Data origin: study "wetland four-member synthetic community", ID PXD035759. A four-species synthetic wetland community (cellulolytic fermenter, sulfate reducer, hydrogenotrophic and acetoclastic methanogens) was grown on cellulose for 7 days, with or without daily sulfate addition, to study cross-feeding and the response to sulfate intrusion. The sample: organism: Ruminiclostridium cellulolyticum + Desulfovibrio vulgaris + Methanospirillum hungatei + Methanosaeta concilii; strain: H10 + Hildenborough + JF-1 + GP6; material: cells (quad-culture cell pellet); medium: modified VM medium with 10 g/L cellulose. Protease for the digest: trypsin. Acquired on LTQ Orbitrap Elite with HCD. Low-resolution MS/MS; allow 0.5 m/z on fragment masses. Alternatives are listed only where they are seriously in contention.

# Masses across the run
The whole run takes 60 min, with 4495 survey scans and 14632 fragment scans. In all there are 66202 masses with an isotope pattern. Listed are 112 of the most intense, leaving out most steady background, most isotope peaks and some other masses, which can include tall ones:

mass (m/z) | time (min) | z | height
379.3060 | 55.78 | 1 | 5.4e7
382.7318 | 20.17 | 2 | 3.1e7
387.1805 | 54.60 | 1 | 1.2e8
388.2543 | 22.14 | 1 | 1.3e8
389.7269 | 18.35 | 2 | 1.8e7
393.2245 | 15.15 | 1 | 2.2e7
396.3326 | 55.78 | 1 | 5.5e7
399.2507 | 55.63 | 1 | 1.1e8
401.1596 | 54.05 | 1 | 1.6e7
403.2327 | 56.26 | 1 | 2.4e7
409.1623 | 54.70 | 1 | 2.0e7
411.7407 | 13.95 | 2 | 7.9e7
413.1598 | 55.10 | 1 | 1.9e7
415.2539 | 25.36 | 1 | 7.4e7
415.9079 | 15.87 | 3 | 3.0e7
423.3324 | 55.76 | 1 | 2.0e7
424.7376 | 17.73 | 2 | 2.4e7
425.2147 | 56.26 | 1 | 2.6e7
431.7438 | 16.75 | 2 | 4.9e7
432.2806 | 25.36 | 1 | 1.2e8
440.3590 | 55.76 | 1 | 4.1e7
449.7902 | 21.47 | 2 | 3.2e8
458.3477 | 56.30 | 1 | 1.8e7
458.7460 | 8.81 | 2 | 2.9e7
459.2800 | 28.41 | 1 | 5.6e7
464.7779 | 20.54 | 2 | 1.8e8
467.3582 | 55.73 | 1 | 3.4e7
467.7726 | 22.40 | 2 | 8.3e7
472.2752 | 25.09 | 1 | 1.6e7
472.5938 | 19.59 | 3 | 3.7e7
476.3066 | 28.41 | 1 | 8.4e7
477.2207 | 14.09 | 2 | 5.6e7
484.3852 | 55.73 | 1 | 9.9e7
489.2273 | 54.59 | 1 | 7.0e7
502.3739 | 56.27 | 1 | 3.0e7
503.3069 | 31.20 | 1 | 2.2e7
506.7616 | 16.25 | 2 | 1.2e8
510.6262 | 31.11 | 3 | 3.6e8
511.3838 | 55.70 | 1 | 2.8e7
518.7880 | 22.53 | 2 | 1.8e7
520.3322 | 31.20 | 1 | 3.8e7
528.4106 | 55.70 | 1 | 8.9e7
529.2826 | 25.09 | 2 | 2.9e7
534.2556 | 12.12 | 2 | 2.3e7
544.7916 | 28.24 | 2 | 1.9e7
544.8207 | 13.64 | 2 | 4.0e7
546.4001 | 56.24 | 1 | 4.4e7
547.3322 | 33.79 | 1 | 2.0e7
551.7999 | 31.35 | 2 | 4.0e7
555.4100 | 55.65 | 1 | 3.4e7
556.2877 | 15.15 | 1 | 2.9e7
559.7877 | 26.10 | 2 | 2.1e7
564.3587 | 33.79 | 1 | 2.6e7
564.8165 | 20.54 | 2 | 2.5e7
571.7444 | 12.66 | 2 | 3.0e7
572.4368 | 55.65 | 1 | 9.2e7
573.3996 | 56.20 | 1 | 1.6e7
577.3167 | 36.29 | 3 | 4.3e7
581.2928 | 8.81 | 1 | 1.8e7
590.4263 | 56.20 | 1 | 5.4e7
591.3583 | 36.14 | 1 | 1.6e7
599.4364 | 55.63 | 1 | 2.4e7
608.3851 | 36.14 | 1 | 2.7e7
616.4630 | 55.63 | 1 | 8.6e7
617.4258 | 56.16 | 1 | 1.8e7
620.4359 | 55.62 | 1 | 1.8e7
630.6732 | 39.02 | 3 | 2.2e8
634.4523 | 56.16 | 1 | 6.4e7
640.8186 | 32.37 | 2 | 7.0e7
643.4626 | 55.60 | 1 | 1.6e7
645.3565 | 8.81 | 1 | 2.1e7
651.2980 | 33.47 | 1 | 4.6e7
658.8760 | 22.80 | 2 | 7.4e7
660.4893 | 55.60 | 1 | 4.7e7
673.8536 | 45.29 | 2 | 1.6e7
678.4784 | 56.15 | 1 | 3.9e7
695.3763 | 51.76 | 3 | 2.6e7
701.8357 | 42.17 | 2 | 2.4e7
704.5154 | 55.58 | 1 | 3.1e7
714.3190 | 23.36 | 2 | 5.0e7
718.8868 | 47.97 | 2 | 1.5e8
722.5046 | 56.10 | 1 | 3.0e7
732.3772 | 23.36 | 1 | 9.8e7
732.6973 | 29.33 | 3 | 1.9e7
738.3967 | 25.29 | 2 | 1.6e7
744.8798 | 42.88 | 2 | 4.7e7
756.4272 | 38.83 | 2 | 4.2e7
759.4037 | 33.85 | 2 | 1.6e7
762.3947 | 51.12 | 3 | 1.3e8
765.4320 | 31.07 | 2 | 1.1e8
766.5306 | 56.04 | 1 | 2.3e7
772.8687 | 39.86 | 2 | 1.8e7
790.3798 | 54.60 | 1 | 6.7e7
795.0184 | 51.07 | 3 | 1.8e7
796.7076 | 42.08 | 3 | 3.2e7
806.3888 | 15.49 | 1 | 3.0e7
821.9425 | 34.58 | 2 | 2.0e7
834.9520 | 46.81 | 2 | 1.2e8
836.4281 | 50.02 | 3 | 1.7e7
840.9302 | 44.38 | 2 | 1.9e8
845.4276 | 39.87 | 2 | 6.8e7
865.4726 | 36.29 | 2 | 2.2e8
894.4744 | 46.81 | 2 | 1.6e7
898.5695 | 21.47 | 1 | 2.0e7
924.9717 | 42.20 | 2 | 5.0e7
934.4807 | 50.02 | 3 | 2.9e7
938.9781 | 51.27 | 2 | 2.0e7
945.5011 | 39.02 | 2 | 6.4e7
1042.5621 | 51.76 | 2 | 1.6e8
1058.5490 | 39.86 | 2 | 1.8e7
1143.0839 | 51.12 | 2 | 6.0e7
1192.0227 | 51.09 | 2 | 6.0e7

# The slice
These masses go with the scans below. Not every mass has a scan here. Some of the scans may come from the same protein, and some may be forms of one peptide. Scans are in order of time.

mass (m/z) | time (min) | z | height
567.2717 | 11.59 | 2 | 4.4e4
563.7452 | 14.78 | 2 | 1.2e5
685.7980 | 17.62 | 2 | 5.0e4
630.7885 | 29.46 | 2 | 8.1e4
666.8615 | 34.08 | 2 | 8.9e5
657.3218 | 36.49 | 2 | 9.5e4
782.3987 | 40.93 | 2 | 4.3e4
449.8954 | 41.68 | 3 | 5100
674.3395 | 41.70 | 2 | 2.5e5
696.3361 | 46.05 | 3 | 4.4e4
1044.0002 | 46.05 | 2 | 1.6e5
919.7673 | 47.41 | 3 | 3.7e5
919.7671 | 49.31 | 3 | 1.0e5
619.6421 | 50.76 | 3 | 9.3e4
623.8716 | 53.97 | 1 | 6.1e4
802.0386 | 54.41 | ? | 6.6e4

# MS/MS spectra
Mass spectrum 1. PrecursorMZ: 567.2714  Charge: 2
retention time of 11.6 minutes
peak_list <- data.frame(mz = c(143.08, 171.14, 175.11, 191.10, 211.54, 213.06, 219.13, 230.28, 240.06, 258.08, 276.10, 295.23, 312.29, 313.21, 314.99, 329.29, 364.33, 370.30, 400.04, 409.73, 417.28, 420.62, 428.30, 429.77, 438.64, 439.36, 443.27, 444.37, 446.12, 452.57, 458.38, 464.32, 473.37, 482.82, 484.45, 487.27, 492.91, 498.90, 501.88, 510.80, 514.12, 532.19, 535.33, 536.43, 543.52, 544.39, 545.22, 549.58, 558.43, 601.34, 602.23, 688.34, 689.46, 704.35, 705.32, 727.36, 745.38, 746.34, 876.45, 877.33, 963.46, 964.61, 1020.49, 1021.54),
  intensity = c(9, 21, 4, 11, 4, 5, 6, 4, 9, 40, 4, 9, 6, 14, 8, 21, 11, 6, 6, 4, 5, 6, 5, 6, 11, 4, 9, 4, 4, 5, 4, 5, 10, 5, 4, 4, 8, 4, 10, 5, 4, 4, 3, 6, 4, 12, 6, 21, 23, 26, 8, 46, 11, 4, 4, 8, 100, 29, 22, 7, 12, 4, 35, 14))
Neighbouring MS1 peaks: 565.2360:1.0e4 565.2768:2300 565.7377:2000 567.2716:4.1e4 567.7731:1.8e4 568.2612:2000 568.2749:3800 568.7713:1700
Top candidate: IGSMGSGTNPGR
Confidence: 99%
Explained peaks:
ion	m/z
a2	143.08
b2	171.14
y1	175.11
a3	230.28
b3-H2O	240.06
b3	258.08
y3-NH3	312.29
y3	329.29
y8-H2O²⁺	364.33
b5-H2O	428.30
y9²⁺	438.64
y4	443.27
y4 M+1	444.37
b5	446.12
y10-H2O²⁺	473.37
y11-H2O²⁺	501.88
y11²⁺	510.80
y5	544.39
parent-H2O²⁺	558.43
y6	601.34
y6 M+1	602.23
y7	688.34
y7 M+1	689.46
y8-H2O	727.36
y8	745.38
y8 M+1	746.34
y9	876.45
y9 M+1	877.33
y10	963.46
y10 M+1	964.61
y11	1020.49
y11 M+1	1021.54

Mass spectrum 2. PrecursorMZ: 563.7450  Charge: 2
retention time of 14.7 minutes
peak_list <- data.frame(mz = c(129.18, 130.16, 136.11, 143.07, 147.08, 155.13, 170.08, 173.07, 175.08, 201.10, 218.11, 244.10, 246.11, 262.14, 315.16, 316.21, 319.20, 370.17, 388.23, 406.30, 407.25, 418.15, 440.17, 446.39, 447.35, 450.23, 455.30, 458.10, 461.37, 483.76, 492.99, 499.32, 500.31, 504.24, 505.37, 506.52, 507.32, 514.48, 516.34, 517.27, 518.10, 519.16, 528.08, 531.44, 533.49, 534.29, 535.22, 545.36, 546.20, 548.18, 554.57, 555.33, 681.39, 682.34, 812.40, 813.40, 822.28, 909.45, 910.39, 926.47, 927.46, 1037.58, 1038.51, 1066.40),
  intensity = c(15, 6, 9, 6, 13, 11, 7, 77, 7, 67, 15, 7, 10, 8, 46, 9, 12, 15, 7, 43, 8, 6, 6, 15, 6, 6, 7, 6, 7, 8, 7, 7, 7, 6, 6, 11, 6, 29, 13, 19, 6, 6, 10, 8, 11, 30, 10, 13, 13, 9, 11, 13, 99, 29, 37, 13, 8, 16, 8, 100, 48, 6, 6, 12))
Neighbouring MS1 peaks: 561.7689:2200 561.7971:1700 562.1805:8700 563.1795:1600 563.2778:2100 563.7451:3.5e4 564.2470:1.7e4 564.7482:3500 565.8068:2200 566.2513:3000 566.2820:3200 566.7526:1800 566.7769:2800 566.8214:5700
Top candidate: AENMFQSGDK
Confidence: 99%
Explained peaks:
ion	m/z
y1-H2O	129.18
y1	147.08
a2	173.07
b2	201.10
y2-H2O	244.10
y2	262.14
b3	315.16
y3	319.20
y4-H2O	388.23
y4	406.30
y4 M+1	407.25
a4	418.15
y5-H2O	516.34
y5-NH3	517.27
y5-NH3 M+1	518.10
y5	534.29
y5 M+1	535.22
y6	681.39
y6 M+1	682.34
y7	812.40
y7 M+1	813.40
y8-NH3	909.45
y8-NH3 M+1	910.39
y8	926.47
y8 M+1	927.46
y9-H2O	1037.58

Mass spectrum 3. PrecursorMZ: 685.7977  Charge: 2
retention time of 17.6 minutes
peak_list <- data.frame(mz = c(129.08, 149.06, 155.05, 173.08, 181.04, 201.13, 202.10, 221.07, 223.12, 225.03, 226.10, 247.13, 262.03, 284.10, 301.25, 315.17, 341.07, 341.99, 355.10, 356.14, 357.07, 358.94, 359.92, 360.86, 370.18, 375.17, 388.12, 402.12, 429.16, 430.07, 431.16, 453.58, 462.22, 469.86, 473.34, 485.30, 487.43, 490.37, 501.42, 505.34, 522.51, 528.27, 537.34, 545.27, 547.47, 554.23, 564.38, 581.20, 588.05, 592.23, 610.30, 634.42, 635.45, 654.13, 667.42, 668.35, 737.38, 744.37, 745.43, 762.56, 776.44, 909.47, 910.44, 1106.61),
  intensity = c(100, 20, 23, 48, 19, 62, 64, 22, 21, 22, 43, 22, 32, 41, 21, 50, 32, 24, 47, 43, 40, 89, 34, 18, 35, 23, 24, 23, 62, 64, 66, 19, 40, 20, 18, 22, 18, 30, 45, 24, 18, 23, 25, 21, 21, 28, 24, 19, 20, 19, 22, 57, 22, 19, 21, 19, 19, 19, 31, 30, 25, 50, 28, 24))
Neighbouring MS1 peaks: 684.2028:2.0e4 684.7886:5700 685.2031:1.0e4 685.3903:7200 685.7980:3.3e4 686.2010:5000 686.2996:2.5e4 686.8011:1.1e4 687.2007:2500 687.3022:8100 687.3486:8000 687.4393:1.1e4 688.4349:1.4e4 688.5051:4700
Top candidate: AENM[Oxidation]FQSGDKID
Confidence: 99%
Explained peaks:
ion	m/z
a2	173.08
b2	201.13
y2	247.13
b3	315.17
y3	375.17
b4	462.22
y4-NH3	473.34
y4	490.37
y5	547.47
a5	581.20
b5-NH3	592.23
y6	634.42
y6 M+1	635.45
b6	737.38
y7-H2O	744.37
y7	762.56
y8	909.47
y8 M+1	910.44

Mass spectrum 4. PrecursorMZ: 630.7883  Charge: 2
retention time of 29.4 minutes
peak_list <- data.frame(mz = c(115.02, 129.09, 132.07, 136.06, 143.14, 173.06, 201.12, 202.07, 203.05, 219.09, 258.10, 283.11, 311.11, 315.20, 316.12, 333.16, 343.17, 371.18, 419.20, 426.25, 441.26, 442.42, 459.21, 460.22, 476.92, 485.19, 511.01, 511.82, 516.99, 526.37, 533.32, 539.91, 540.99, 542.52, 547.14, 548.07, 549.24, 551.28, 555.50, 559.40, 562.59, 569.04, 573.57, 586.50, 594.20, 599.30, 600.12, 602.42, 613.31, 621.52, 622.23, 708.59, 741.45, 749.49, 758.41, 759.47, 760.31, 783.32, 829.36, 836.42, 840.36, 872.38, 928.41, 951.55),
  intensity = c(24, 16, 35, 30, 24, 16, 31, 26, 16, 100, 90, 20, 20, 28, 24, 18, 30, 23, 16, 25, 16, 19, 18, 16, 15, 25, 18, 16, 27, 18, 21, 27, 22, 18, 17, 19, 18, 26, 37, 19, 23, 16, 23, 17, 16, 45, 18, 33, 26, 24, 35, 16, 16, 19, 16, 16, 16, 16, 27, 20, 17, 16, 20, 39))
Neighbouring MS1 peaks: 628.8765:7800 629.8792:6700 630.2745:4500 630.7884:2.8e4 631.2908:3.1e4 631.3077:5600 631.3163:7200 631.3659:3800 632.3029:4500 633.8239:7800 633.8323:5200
Top candidate: AADLNGDGDVNSL
Confidence: 99%
Explained peaks:
ion	m/z
a2 or y1-NH3	115.02
y1	132.07
b2	143.14
y2-H2O	201.12
y2	219.09
b3	258.10
y3-H2O	315.20
y3	333.16
a4	343.17
b4	371.18
b5	485.19
y5	547.14
parent-H2O²⁺	622.23
b9	829.36
y9-H2O	872.38
b10	928.41

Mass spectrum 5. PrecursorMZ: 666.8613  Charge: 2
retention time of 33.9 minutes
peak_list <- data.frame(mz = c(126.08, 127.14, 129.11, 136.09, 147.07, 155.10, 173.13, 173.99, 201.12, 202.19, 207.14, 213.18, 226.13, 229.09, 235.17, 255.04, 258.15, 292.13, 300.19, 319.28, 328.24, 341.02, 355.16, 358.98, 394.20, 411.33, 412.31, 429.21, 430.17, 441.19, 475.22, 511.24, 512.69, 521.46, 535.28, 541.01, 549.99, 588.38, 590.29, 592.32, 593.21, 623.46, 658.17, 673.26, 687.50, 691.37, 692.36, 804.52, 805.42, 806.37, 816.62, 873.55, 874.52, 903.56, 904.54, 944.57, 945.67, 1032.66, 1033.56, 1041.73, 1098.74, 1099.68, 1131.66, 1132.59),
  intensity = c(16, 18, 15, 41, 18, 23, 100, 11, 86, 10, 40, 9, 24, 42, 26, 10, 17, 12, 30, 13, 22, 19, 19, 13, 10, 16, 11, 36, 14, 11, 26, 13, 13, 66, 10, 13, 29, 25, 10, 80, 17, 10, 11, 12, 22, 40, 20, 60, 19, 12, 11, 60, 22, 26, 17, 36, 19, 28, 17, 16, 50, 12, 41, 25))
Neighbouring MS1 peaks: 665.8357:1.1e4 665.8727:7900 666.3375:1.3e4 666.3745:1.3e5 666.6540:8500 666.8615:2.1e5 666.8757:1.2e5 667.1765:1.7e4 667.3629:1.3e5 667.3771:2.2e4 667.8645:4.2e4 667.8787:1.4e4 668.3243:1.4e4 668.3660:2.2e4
Top candidate: YAGPAGEVLSLQK
Confidence: 99%
Explained peaks:
ion	m/z
y1-H2O	129.11
y1	147.07
a2	207.14
b2	235.17
y2-NH3	258.15
b3	292.13
y4	475.22
y10²⁺	521.46
y11²⁺	549.99
y5	588.38
parent-H2O²⁺	658.17
y6	687.50
y7	816.62
y8	873.55
y8 M+1	874.52
y9	944.57
y9 M+1	945.67
y10	1041.73
y11	1098.74
y11 M+1	1099.68

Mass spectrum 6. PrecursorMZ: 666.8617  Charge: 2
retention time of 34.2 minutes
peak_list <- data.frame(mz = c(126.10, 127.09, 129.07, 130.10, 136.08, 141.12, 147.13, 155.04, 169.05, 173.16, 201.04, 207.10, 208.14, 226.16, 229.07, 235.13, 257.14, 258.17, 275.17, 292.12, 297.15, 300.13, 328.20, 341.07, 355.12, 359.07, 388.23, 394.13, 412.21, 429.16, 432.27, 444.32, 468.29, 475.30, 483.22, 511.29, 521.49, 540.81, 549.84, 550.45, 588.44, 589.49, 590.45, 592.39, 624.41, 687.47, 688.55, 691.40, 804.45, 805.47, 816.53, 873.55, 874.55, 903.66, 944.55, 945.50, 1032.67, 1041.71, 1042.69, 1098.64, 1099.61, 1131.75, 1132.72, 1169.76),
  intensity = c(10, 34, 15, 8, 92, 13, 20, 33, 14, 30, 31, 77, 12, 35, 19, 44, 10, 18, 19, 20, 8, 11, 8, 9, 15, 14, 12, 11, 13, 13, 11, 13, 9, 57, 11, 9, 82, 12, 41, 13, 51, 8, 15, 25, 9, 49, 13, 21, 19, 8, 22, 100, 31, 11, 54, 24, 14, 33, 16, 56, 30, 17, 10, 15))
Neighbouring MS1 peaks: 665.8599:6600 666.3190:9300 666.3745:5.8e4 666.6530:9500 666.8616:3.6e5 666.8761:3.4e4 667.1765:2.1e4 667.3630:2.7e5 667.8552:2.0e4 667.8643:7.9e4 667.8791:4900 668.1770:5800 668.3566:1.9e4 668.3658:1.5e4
The same precursor as scan 5 and at about the same time. Shared peaks include scan 5's y6, y7, y8, y9, y10, y10²⁺, y11 and y11²⁺.
Top candidate: YAGPAGEVLSLQK
Confidence: 99%
Explained peaks:
ion	m/z
y1	147.13
a2	207.10
b2	235.13
y2-H2O	257.14
y2-NH3	258.17
y2	275.17
b3	292.12
y3	388.23
a5	432.27
y4	475.30
y10²⁺	521.49
y11²⁺	549.84
y5	588.44
y5 M+1	589.49
y6	687.47
y6 M+1	688.55
y7	816.53
y8	873.55
y8 M+1	874.55
y9	944.55
y10	1041.71
y10 M+1	1042.69
y11	1098.64
y11 M+1	1099.61
y12	1169.76

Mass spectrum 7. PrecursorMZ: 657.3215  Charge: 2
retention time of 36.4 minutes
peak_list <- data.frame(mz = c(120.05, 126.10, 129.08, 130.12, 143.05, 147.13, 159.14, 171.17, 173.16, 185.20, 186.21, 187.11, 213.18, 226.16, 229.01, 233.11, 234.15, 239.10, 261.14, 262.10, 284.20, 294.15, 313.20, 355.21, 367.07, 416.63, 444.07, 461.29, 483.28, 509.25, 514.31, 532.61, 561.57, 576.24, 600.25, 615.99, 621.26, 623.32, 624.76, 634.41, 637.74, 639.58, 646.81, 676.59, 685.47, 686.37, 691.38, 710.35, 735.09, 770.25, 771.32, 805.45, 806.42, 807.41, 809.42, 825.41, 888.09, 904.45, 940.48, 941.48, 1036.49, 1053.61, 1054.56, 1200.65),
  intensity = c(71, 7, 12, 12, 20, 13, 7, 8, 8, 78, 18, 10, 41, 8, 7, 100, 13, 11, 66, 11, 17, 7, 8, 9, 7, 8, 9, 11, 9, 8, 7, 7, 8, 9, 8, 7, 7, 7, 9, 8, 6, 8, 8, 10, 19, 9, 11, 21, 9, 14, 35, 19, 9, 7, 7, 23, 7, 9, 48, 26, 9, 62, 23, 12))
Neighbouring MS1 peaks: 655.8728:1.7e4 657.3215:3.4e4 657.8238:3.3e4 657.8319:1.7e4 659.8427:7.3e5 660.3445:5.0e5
Top candidate: LFLDDSNNTFK
Confidence: 99%
Explained peaks:
ion	m/z
Imm-F	120.05
y1-H2O	129.08
y1	147.13
a2	233.11
b2	261.14
y2	294.15
a4	461.29
y4	509.25
y5	623.32
b6	691.38
y6	710.35
b7	805.45
b7 M+1	806.42
y7	825.41
y8	940.48
y8 M+1	941.48
y9-NH3	1036.49
y9	1053.61
y9 M+1	1054.56
y10	1200.65

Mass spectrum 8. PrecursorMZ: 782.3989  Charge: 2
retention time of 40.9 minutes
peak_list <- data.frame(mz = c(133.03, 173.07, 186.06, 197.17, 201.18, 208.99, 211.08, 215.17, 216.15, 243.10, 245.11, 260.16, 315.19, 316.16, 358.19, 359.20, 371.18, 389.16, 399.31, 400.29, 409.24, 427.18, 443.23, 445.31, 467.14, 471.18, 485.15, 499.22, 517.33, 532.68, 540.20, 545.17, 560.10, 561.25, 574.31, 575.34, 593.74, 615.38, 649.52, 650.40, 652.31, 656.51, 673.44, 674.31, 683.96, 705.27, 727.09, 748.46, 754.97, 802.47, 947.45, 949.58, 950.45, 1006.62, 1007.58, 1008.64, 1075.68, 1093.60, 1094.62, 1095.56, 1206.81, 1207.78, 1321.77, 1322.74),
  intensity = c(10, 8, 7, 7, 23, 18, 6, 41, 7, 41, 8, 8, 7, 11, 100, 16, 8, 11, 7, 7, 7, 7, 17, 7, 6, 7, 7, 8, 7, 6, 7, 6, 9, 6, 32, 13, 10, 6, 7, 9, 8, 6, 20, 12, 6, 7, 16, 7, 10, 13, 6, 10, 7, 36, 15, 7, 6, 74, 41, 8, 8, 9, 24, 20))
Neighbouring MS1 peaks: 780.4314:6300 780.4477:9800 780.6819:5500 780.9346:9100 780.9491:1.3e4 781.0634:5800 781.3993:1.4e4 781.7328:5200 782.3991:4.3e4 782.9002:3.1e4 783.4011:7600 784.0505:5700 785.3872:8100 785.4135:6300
Top candidate: LEDISGFEVGQEIK
Confidence: 99%
Explained peaks:
ion	m/z
a2	215.17
b2	243.10
y2	260.16
b3	358.19
b3 M+1	359.20
y3-H2O	371.18
y3	389.16
a4	443.23
b4	471.18
y4	517.33
b5-H2O	540.20
y5	574.31
y5 M+1	575.34
b6	615.38
y6-NH3	656.51
y6	673.44
y6 M+1	674.31
y7	802.47
y8	949.58
y8 M+1	950.45
y9	1006.62
y9 M+1	1007.58
y10-H2O	1075.68
y10	1093.60
y10 M+1	1094.62
y11	1206.81
y12	1321.77
y12 M+1	1322.74

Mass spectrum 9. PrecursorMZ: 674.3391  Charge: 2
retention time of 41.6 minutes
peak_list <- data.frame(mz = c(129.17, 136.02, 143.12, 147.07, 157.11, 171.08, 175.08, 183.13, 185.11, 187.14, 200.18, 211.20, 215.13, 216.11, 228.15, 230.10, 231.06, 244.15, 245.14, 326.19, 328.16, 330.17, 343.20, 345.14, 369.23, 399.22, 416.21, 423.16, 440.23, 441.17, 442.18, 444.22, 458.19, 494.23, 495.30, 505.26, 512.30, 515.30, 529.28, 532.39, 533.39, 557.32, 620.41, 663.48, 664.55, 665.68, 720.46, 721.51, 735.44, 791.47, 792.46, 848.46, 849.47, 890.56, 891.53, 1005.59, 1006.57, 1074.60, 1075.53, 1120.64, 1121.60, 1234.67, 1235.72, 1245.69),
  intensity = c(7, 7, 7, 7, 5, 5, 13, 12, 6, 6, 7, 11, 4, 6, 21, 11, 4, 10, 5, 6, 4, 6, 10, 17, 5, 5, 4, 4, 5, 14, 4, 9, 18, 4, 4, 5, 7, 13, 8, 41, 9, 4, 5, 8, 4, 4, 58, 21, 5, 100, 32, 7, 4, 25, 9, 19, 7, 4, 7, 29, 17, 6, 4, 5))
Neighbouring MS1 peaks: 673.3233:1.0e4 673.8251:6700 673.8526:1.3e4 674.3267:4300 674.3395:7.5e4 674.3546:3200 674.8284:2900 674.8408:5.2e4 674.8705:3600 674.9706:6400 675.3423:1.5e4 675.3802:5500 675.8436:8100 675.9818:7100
Top candidate: LNDDVAGMPFIR
Confidence: 99%
Explained peaks:
ion	m/z
y1-H2O	157.11
y1	175.08
a2	200.18
b2-NH3	211.20
b2	228.15
b3-NH3	326.19
b3	343.20
b4-H2O	440.23
b4-NH3	441.17
b4-NH3 M+1	442.18
b4	458.19
y4-NH3	515.30
a5	529.28
y4	532.39
y4 M+1	533.39
b5	557.32
y5	663.48
y5 M+1	664.55
y6	720.46
y6 M+1	721.51
y7	791.47
y7 M+1	792.46
y8	890.56
y8 M+1	891.53
y9	1005.59
y9 M+1	1006.57
y10	1120.64
y10 M+1	1121.60
y11	1234.67
y11 M+1	1235.72

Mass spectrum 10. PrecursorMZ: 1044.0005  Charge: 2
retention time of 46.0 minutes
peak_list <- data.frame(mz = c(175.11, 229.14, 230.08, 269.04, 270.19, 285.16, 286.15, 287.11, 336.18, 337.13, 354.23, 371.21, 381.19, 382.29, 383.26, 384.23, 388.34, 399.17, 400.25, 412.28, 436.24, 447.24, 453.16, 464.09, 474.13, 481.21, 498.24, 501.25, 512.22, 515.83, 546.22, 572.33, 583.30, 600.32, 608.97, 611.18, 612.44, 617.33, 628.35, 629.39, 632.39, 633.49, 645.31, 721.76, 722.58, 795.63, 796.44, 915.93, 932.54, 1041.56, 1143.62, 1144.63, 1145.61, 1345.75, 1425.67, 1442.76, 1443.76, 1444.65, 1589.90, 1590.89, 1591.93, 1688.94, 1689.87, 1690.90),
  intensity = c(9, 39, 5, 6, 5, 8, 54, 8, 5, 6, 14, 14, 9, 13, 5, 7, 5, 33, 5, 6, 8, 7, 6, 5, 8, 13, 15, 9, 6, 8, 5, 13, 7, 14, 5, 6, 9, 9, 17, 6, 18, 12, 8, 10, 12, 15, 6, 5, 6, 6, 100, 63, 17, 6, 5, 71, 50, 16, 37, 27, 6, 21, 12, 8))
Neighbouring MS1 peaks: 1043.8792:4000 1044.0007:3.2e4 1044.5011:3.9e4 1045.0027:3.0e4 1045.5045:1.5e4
Top candidate: NNGIVFPSDPGGGAGDSAWIR
Confidence: 99%
Explained peaks:
ion	m/z
y1	175.11
b2	229.14
b3-NH3	269.04
b3	286.15
a4	371.21
b4-H2O	381.19
b4-NH3	382.29
b4	399.17
b4 M+1	400.25
y3	474.13
b5-NH3	481.21
b5	498.24
y12²⁺	572.33
a6	617.33
b6-NH3	628.35
b6-NH3 M+1	629.39
y5	632.39
b6	645.31
y15²⁺	721.76
y16²⁺	795.63
y9	932.54
b10	1041.56
y12	1143.62
y12 M+1	1144.63
y14	1345.75
y15-NH3	1425.67
y15	1442.76
y15 M+1	1443.76
y16	1589.90
y16 M+1	1590.89
y17	1688.94
y17 M+1	1689.87

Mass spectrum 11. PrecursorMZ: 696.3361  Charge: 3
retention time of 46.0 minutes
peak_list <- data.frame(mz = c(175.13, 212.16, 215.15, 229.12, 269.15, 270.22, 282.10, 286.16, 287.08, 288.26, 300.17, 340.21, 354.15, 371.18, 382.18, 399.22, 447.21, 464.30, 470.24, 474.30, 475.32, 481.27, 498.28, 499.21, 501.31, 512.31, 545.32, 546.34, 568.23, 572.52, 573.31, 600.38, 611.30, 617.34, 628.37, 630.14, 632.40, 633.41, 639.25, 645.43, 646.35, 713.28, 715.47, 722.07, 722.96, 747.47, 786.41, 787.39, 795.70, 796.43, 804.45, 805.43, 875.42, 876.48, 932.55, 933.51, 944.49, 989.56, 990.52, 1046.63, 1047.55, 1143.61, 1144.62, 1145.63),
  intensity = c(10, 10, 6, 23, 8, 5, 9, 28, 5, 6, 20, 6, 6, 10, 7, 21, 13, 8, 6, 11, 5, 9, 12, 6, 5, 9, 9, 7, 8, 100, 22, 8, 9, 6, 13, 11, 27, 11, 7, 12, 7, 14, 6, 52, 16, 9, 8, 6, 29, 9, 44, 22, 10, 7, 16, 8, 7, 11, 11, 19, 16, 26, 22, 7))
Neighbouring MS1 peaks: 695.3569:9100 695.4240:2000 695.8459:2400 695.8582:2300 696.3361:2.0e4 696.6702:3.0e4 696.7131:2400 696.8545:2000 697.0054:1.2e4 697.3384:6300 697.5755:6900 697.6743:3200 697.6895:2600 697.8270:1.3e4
The same neutral mass as scan 10, at another charge and at about the same time. Recurring here: scan 10's y1, y3, y5, y9, y12, y12²⁺, y15²⁺ and y16²⁺.
Top candidate: NNGIVFPSDPGGGAGDSAWIR
Confidence: 99%
Explained peaks:
ion	m/z
y1	175.13
b2-NH3	212.16
b2	229.12
b3-NH3	269.15
b3	286.16
y2	288.26
b4-NH3	382.18
b4	399.22
y3	474.30
b5-NH3	481.27
b5	498.28
b10-H2O²⁺	512.31
y4	545.32
y12²⁺	572.52
a6	617.34
b6-NH3	628.37
y13²⁺	630.14
y5	632.40
y5 M+1	633.41
b6	645.43
b6 M+1	646.35
y15²⁺	722.07
y6	747.47
y7-H2O or y16-H2O²⁺	786.41
y16²⁺	795.70
y7	804.45
y7 M+1	805.43
y8	875.42
y8 M+1	876.48
y9	932.55
y9 M+1	933.51
b9	944.49
y10	989.56
y11	1046.63
y11 M+1	1047.55
y12	1143.61
y12 M+1	1144.62

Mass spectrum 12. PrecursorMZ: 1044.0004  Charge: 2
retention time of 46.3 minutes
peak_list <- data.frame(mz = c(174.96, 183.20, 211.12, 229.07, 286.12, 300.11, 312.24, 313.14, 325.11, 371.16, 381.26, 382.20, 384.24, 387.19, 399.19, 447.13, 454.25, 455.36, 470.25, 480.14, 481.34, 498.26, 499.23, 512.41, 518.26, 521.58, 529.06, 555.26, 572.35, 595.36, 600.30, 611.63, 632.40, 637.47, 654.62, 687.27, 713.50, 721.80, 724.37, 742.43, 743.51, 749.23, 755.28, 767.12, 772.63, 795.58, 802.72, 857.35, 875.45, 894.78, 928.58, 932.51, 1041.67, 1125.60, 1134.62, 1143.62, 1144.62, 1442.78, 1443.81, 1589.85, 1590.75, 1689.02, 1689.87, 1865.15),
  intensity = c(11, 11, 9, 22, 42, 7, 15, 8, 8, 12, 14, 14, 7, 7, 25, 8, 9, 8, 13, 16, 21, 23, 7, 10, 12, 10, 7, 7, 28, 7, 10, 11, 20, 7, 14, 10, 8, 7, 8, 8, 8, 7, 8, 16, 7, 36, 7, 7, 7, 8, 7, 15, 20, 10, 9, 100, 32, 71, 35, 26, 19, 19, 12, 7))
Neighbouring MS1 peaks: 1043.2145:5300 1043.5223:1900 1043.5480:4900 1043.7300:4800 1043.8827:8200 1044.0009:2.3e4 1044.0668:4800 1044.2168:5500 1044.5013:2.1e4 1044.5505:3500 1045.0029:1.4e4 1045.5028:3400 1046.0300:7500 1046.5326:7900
The same precursor as scan 10 and at about the same time. Recurring here: scan 10's y9, y12, y12²⁺, y15, y15²⁺, y16, y16²⁺ and y17.
Top candidate: NNGIVFPSDPGGGAGDSAWIR
Confidence: 99%
Explained peaks:
ion	m/z
y1	174.96
b2-H2O	211.12
b2	229.07
b3	286.12
a4	371.16
b4-H2O	381.26
b4-NH3	382.20
b4	399.19
a5	470.25
b5-H2O	480.14
b5-NH3	481.34
b5	498.26
b5 M+1	499.23
y12²⁺	572.35
y5	632.40
y15²⁺	721.80
b7-H2O	724.37
b7	742.43
y16²⁺	795.58
y8-H2O	857.35
y8	875.45
y9	932.51
b10	1041.67
y12-H2O	1125.60
y12	1143.62
y12 M+1	1144.62
y15	1442.78
y15 M+1	1443.81
y16	1589.85
y16 M+1	1590.75
y17	1689.02
y17 M+1	1689.87

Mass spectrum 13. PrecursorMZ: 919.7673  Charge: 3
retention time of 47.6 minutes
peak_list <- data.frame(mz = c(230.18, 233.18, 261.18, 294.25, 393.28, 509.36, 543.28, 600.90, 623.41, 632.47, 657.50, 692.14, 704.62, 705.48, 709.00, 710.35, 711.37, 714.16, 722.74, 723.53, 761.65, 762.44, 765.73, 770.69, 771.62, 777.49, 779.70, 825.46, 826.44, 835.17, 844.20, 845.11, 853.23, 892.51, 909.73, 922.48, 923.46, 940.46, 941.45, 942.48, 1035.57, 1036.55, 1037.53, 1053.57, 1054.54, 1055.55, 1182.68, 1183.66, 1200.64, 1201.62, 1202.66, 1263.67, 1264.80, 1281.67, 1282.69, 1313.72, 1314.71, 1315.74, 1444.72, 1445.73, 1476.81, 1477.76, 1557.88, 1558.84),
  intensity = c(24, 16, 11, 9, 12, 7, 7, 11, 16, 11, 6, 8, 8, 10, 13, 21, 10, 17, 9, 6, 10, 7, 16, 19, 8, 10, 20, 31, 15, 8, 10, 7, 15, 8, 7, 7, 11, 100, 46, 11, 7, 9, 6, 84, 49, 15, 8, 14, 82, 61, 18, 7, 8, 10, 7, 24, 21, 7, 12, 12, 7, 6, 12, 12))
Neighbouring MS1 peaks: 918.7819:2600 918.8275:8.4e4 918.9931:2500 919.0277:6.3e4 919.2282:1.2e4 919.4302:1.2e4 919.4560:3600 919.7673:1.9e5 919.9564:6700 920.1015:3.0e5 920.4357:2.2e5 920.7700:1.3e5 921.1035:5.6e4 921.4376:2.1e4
Compared with scan 7, the neutral mass is about 1443.65 Da heavier. Shared peaks include that scan's y2, y4, y5, y6, y7, y8, y9 and y10.
Top candidate: TKYPSTVDNSSTYLFLDDSNNTFK
Confidence: 99%
Explained peaks:
ion	m/z
b2	230.18
y2	294.25
b3	393.28
y4	509.36
y10²⁺	600.90
y5	623.41
b12-H2O²⁺	632.47
y11²⁺	657.50
y6	710.35
y6 M+1	711.37
b13²⁺	722.74
b14-H2O²⁺	770.69
b7	777.49
b14²⁺	779.70
y7	825.46
y7 M+1	826.44
b15-H2O²⁺	844.20
b15²⁺	853.23
b8	892.51
b16²⁺	909.73
y8-H2O	922.48
y8-NH3	923.46
y8	940.46
y8 M+1	941.45
y9-H2O	1035.57
y9-NH3	1036.55
y9-NH3 M+1	1037.53
y9	1053.57
y9 M+1	1054.54
y10	1200.64
y10 M+1	1201.62
b12-H2O	1263.67
y22²⁺	1264.80
b12	1281.67
b12 M+1	1282.69
y11	1313.72
y11 M+1	1314.71
b13	1444.72
b13 M+1	1445.73
y12	1476.81
y12 M+1	1477.76
b14	1557.88
b14 M+1	1558.84

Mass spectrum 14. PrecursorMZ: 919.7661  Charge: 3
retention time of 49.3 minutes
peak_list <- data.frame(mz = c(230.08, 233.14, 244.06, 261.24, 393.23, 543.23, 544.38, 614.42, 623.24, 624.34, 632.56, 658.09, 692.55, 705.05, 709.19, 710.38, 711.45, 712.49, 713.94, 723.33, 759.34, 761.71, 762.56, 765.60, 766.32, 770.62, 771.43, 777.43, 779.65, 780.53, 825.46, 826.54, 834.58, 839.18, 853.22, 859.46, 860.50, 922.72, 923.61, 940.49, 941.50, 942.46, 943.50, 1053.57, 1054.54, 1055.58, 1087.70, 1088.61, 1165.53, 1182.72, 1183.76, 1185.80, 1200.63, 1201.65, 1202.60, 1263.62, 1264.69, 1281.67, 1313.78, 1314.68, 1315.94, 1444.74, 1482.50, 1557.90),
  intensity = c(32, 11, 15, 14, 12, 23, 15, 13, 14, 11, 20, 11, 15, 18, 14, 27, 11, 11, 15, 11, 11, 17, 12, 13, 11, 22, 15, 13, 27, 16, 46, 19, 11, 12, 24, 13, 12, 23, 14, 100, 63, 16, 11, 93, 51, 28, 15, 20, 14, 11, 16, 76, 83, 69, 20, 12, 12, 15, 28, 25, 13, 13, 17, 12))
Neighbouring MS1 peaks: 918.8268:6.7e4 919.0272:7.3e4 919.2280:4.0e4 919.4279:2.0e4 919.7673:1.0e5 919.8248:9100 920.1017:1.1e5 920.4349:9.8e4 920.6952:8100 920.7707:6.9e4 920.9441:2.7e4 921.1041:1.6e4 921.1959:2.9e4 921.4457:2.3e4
The same precursor as scan 13, but 2 min later. Recurring here: that scan's b15²⁺, y5, y6, y7, y8, y9, y10 and y11.
Top candidate: TKYPSTVDNSSTYLFLDDSNNTFK
Confidence: 90%
Explained peaks:
ion	m/z
b2	230.08
b3	393.23
y5	623.24
b12-H2O²⁺	632.56
y6	710.38
y6 M+1	711.45
b13-H2O²⁺	713.94
b13²⁺	723.33
b14-H2O²⁺	770.62
b7	777.43
b14²⁺	779.65
y7	825.46
y7 M+1	826.54
b15²⁺	853.22
y8	940.49
y8 M+1	941.50
y9	1053.57
y9 M+1	1054.54
y10	1200.63
y10 M+1	1201.65
b12-H2O	1263.62
b12	1281.67
y11	1313.78
y11 M+1	1314.68
b13	1444.74
b14	1557.90

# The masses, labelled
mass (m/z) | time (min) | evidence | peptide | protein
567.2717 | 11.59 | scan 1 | IGSMGSGTNPGR | rplC
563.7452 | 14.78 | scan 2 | AENMFQSGDK | rplC
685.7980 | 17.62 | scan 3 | AENM[Oxidation]FQSGDKID | rplC
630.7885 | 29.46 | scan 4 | AADLNGDGDVNSL | cellulase (B8I316)
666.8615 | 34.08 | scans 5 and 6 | YAGPAGEVLSLQK | Peptidase S74 domain-containing protein (B8I241)
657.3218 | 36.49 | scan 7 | LFLDDSNNTFK | cellulase (B8I316)
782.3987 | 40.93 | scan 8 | LEDISGFEVGQEIK | rplC
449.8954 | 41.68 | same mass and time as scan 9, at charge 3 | LNDDVAGMPFIR | Peptidase S74 domain-containing protein (B8I241)
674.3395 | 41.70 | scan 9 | LNDDVAGMPFIR | Peptidase S74 domain-containing protein (B8I241)
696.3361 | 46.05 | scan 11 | NNGIVFPSDPGGGAGDSAWIR | Peptidase S74 domain-containing protein (B8I241)
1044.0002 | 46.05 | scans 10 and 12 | NNGIVFPSDPGGGAGDSAWIR | Peptidase S74 domain-containing protein (B8I241)
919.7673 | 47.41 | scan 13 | TKYPSTVDNSSTYLFLDDSNNTFK | cellulase (B8I316)
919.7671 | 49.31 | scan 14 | TKYPSTVDNSSTYLFLDDSNNTFK | cellulase (B8I316)
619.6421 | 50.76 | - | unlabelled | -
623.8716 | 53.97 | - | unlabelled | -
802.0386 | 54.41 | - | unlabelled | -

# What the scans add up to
- Scans 1, 2, 3 and 8: 4 peptides of Large ribosomal subunit protein uL3 (rplC, B8I7X9). These scans cover residues 85-110 and 144-155 of its 212 residues.
- Scans 4, 7, 13 and 14: 3 peptides of cellulase (Ccel_1809, B8I316). These scans cover residues 86-98 and 118-141 of its 316 residues.
- Scans 5, 6, 9, 10, 11 and 12: 3 peptides of Peptidase S74 domain-containing protein (Ccel_1515, B8I241). These scans cover residues 207-219, 224-235 and 557-577 of its 873 residues.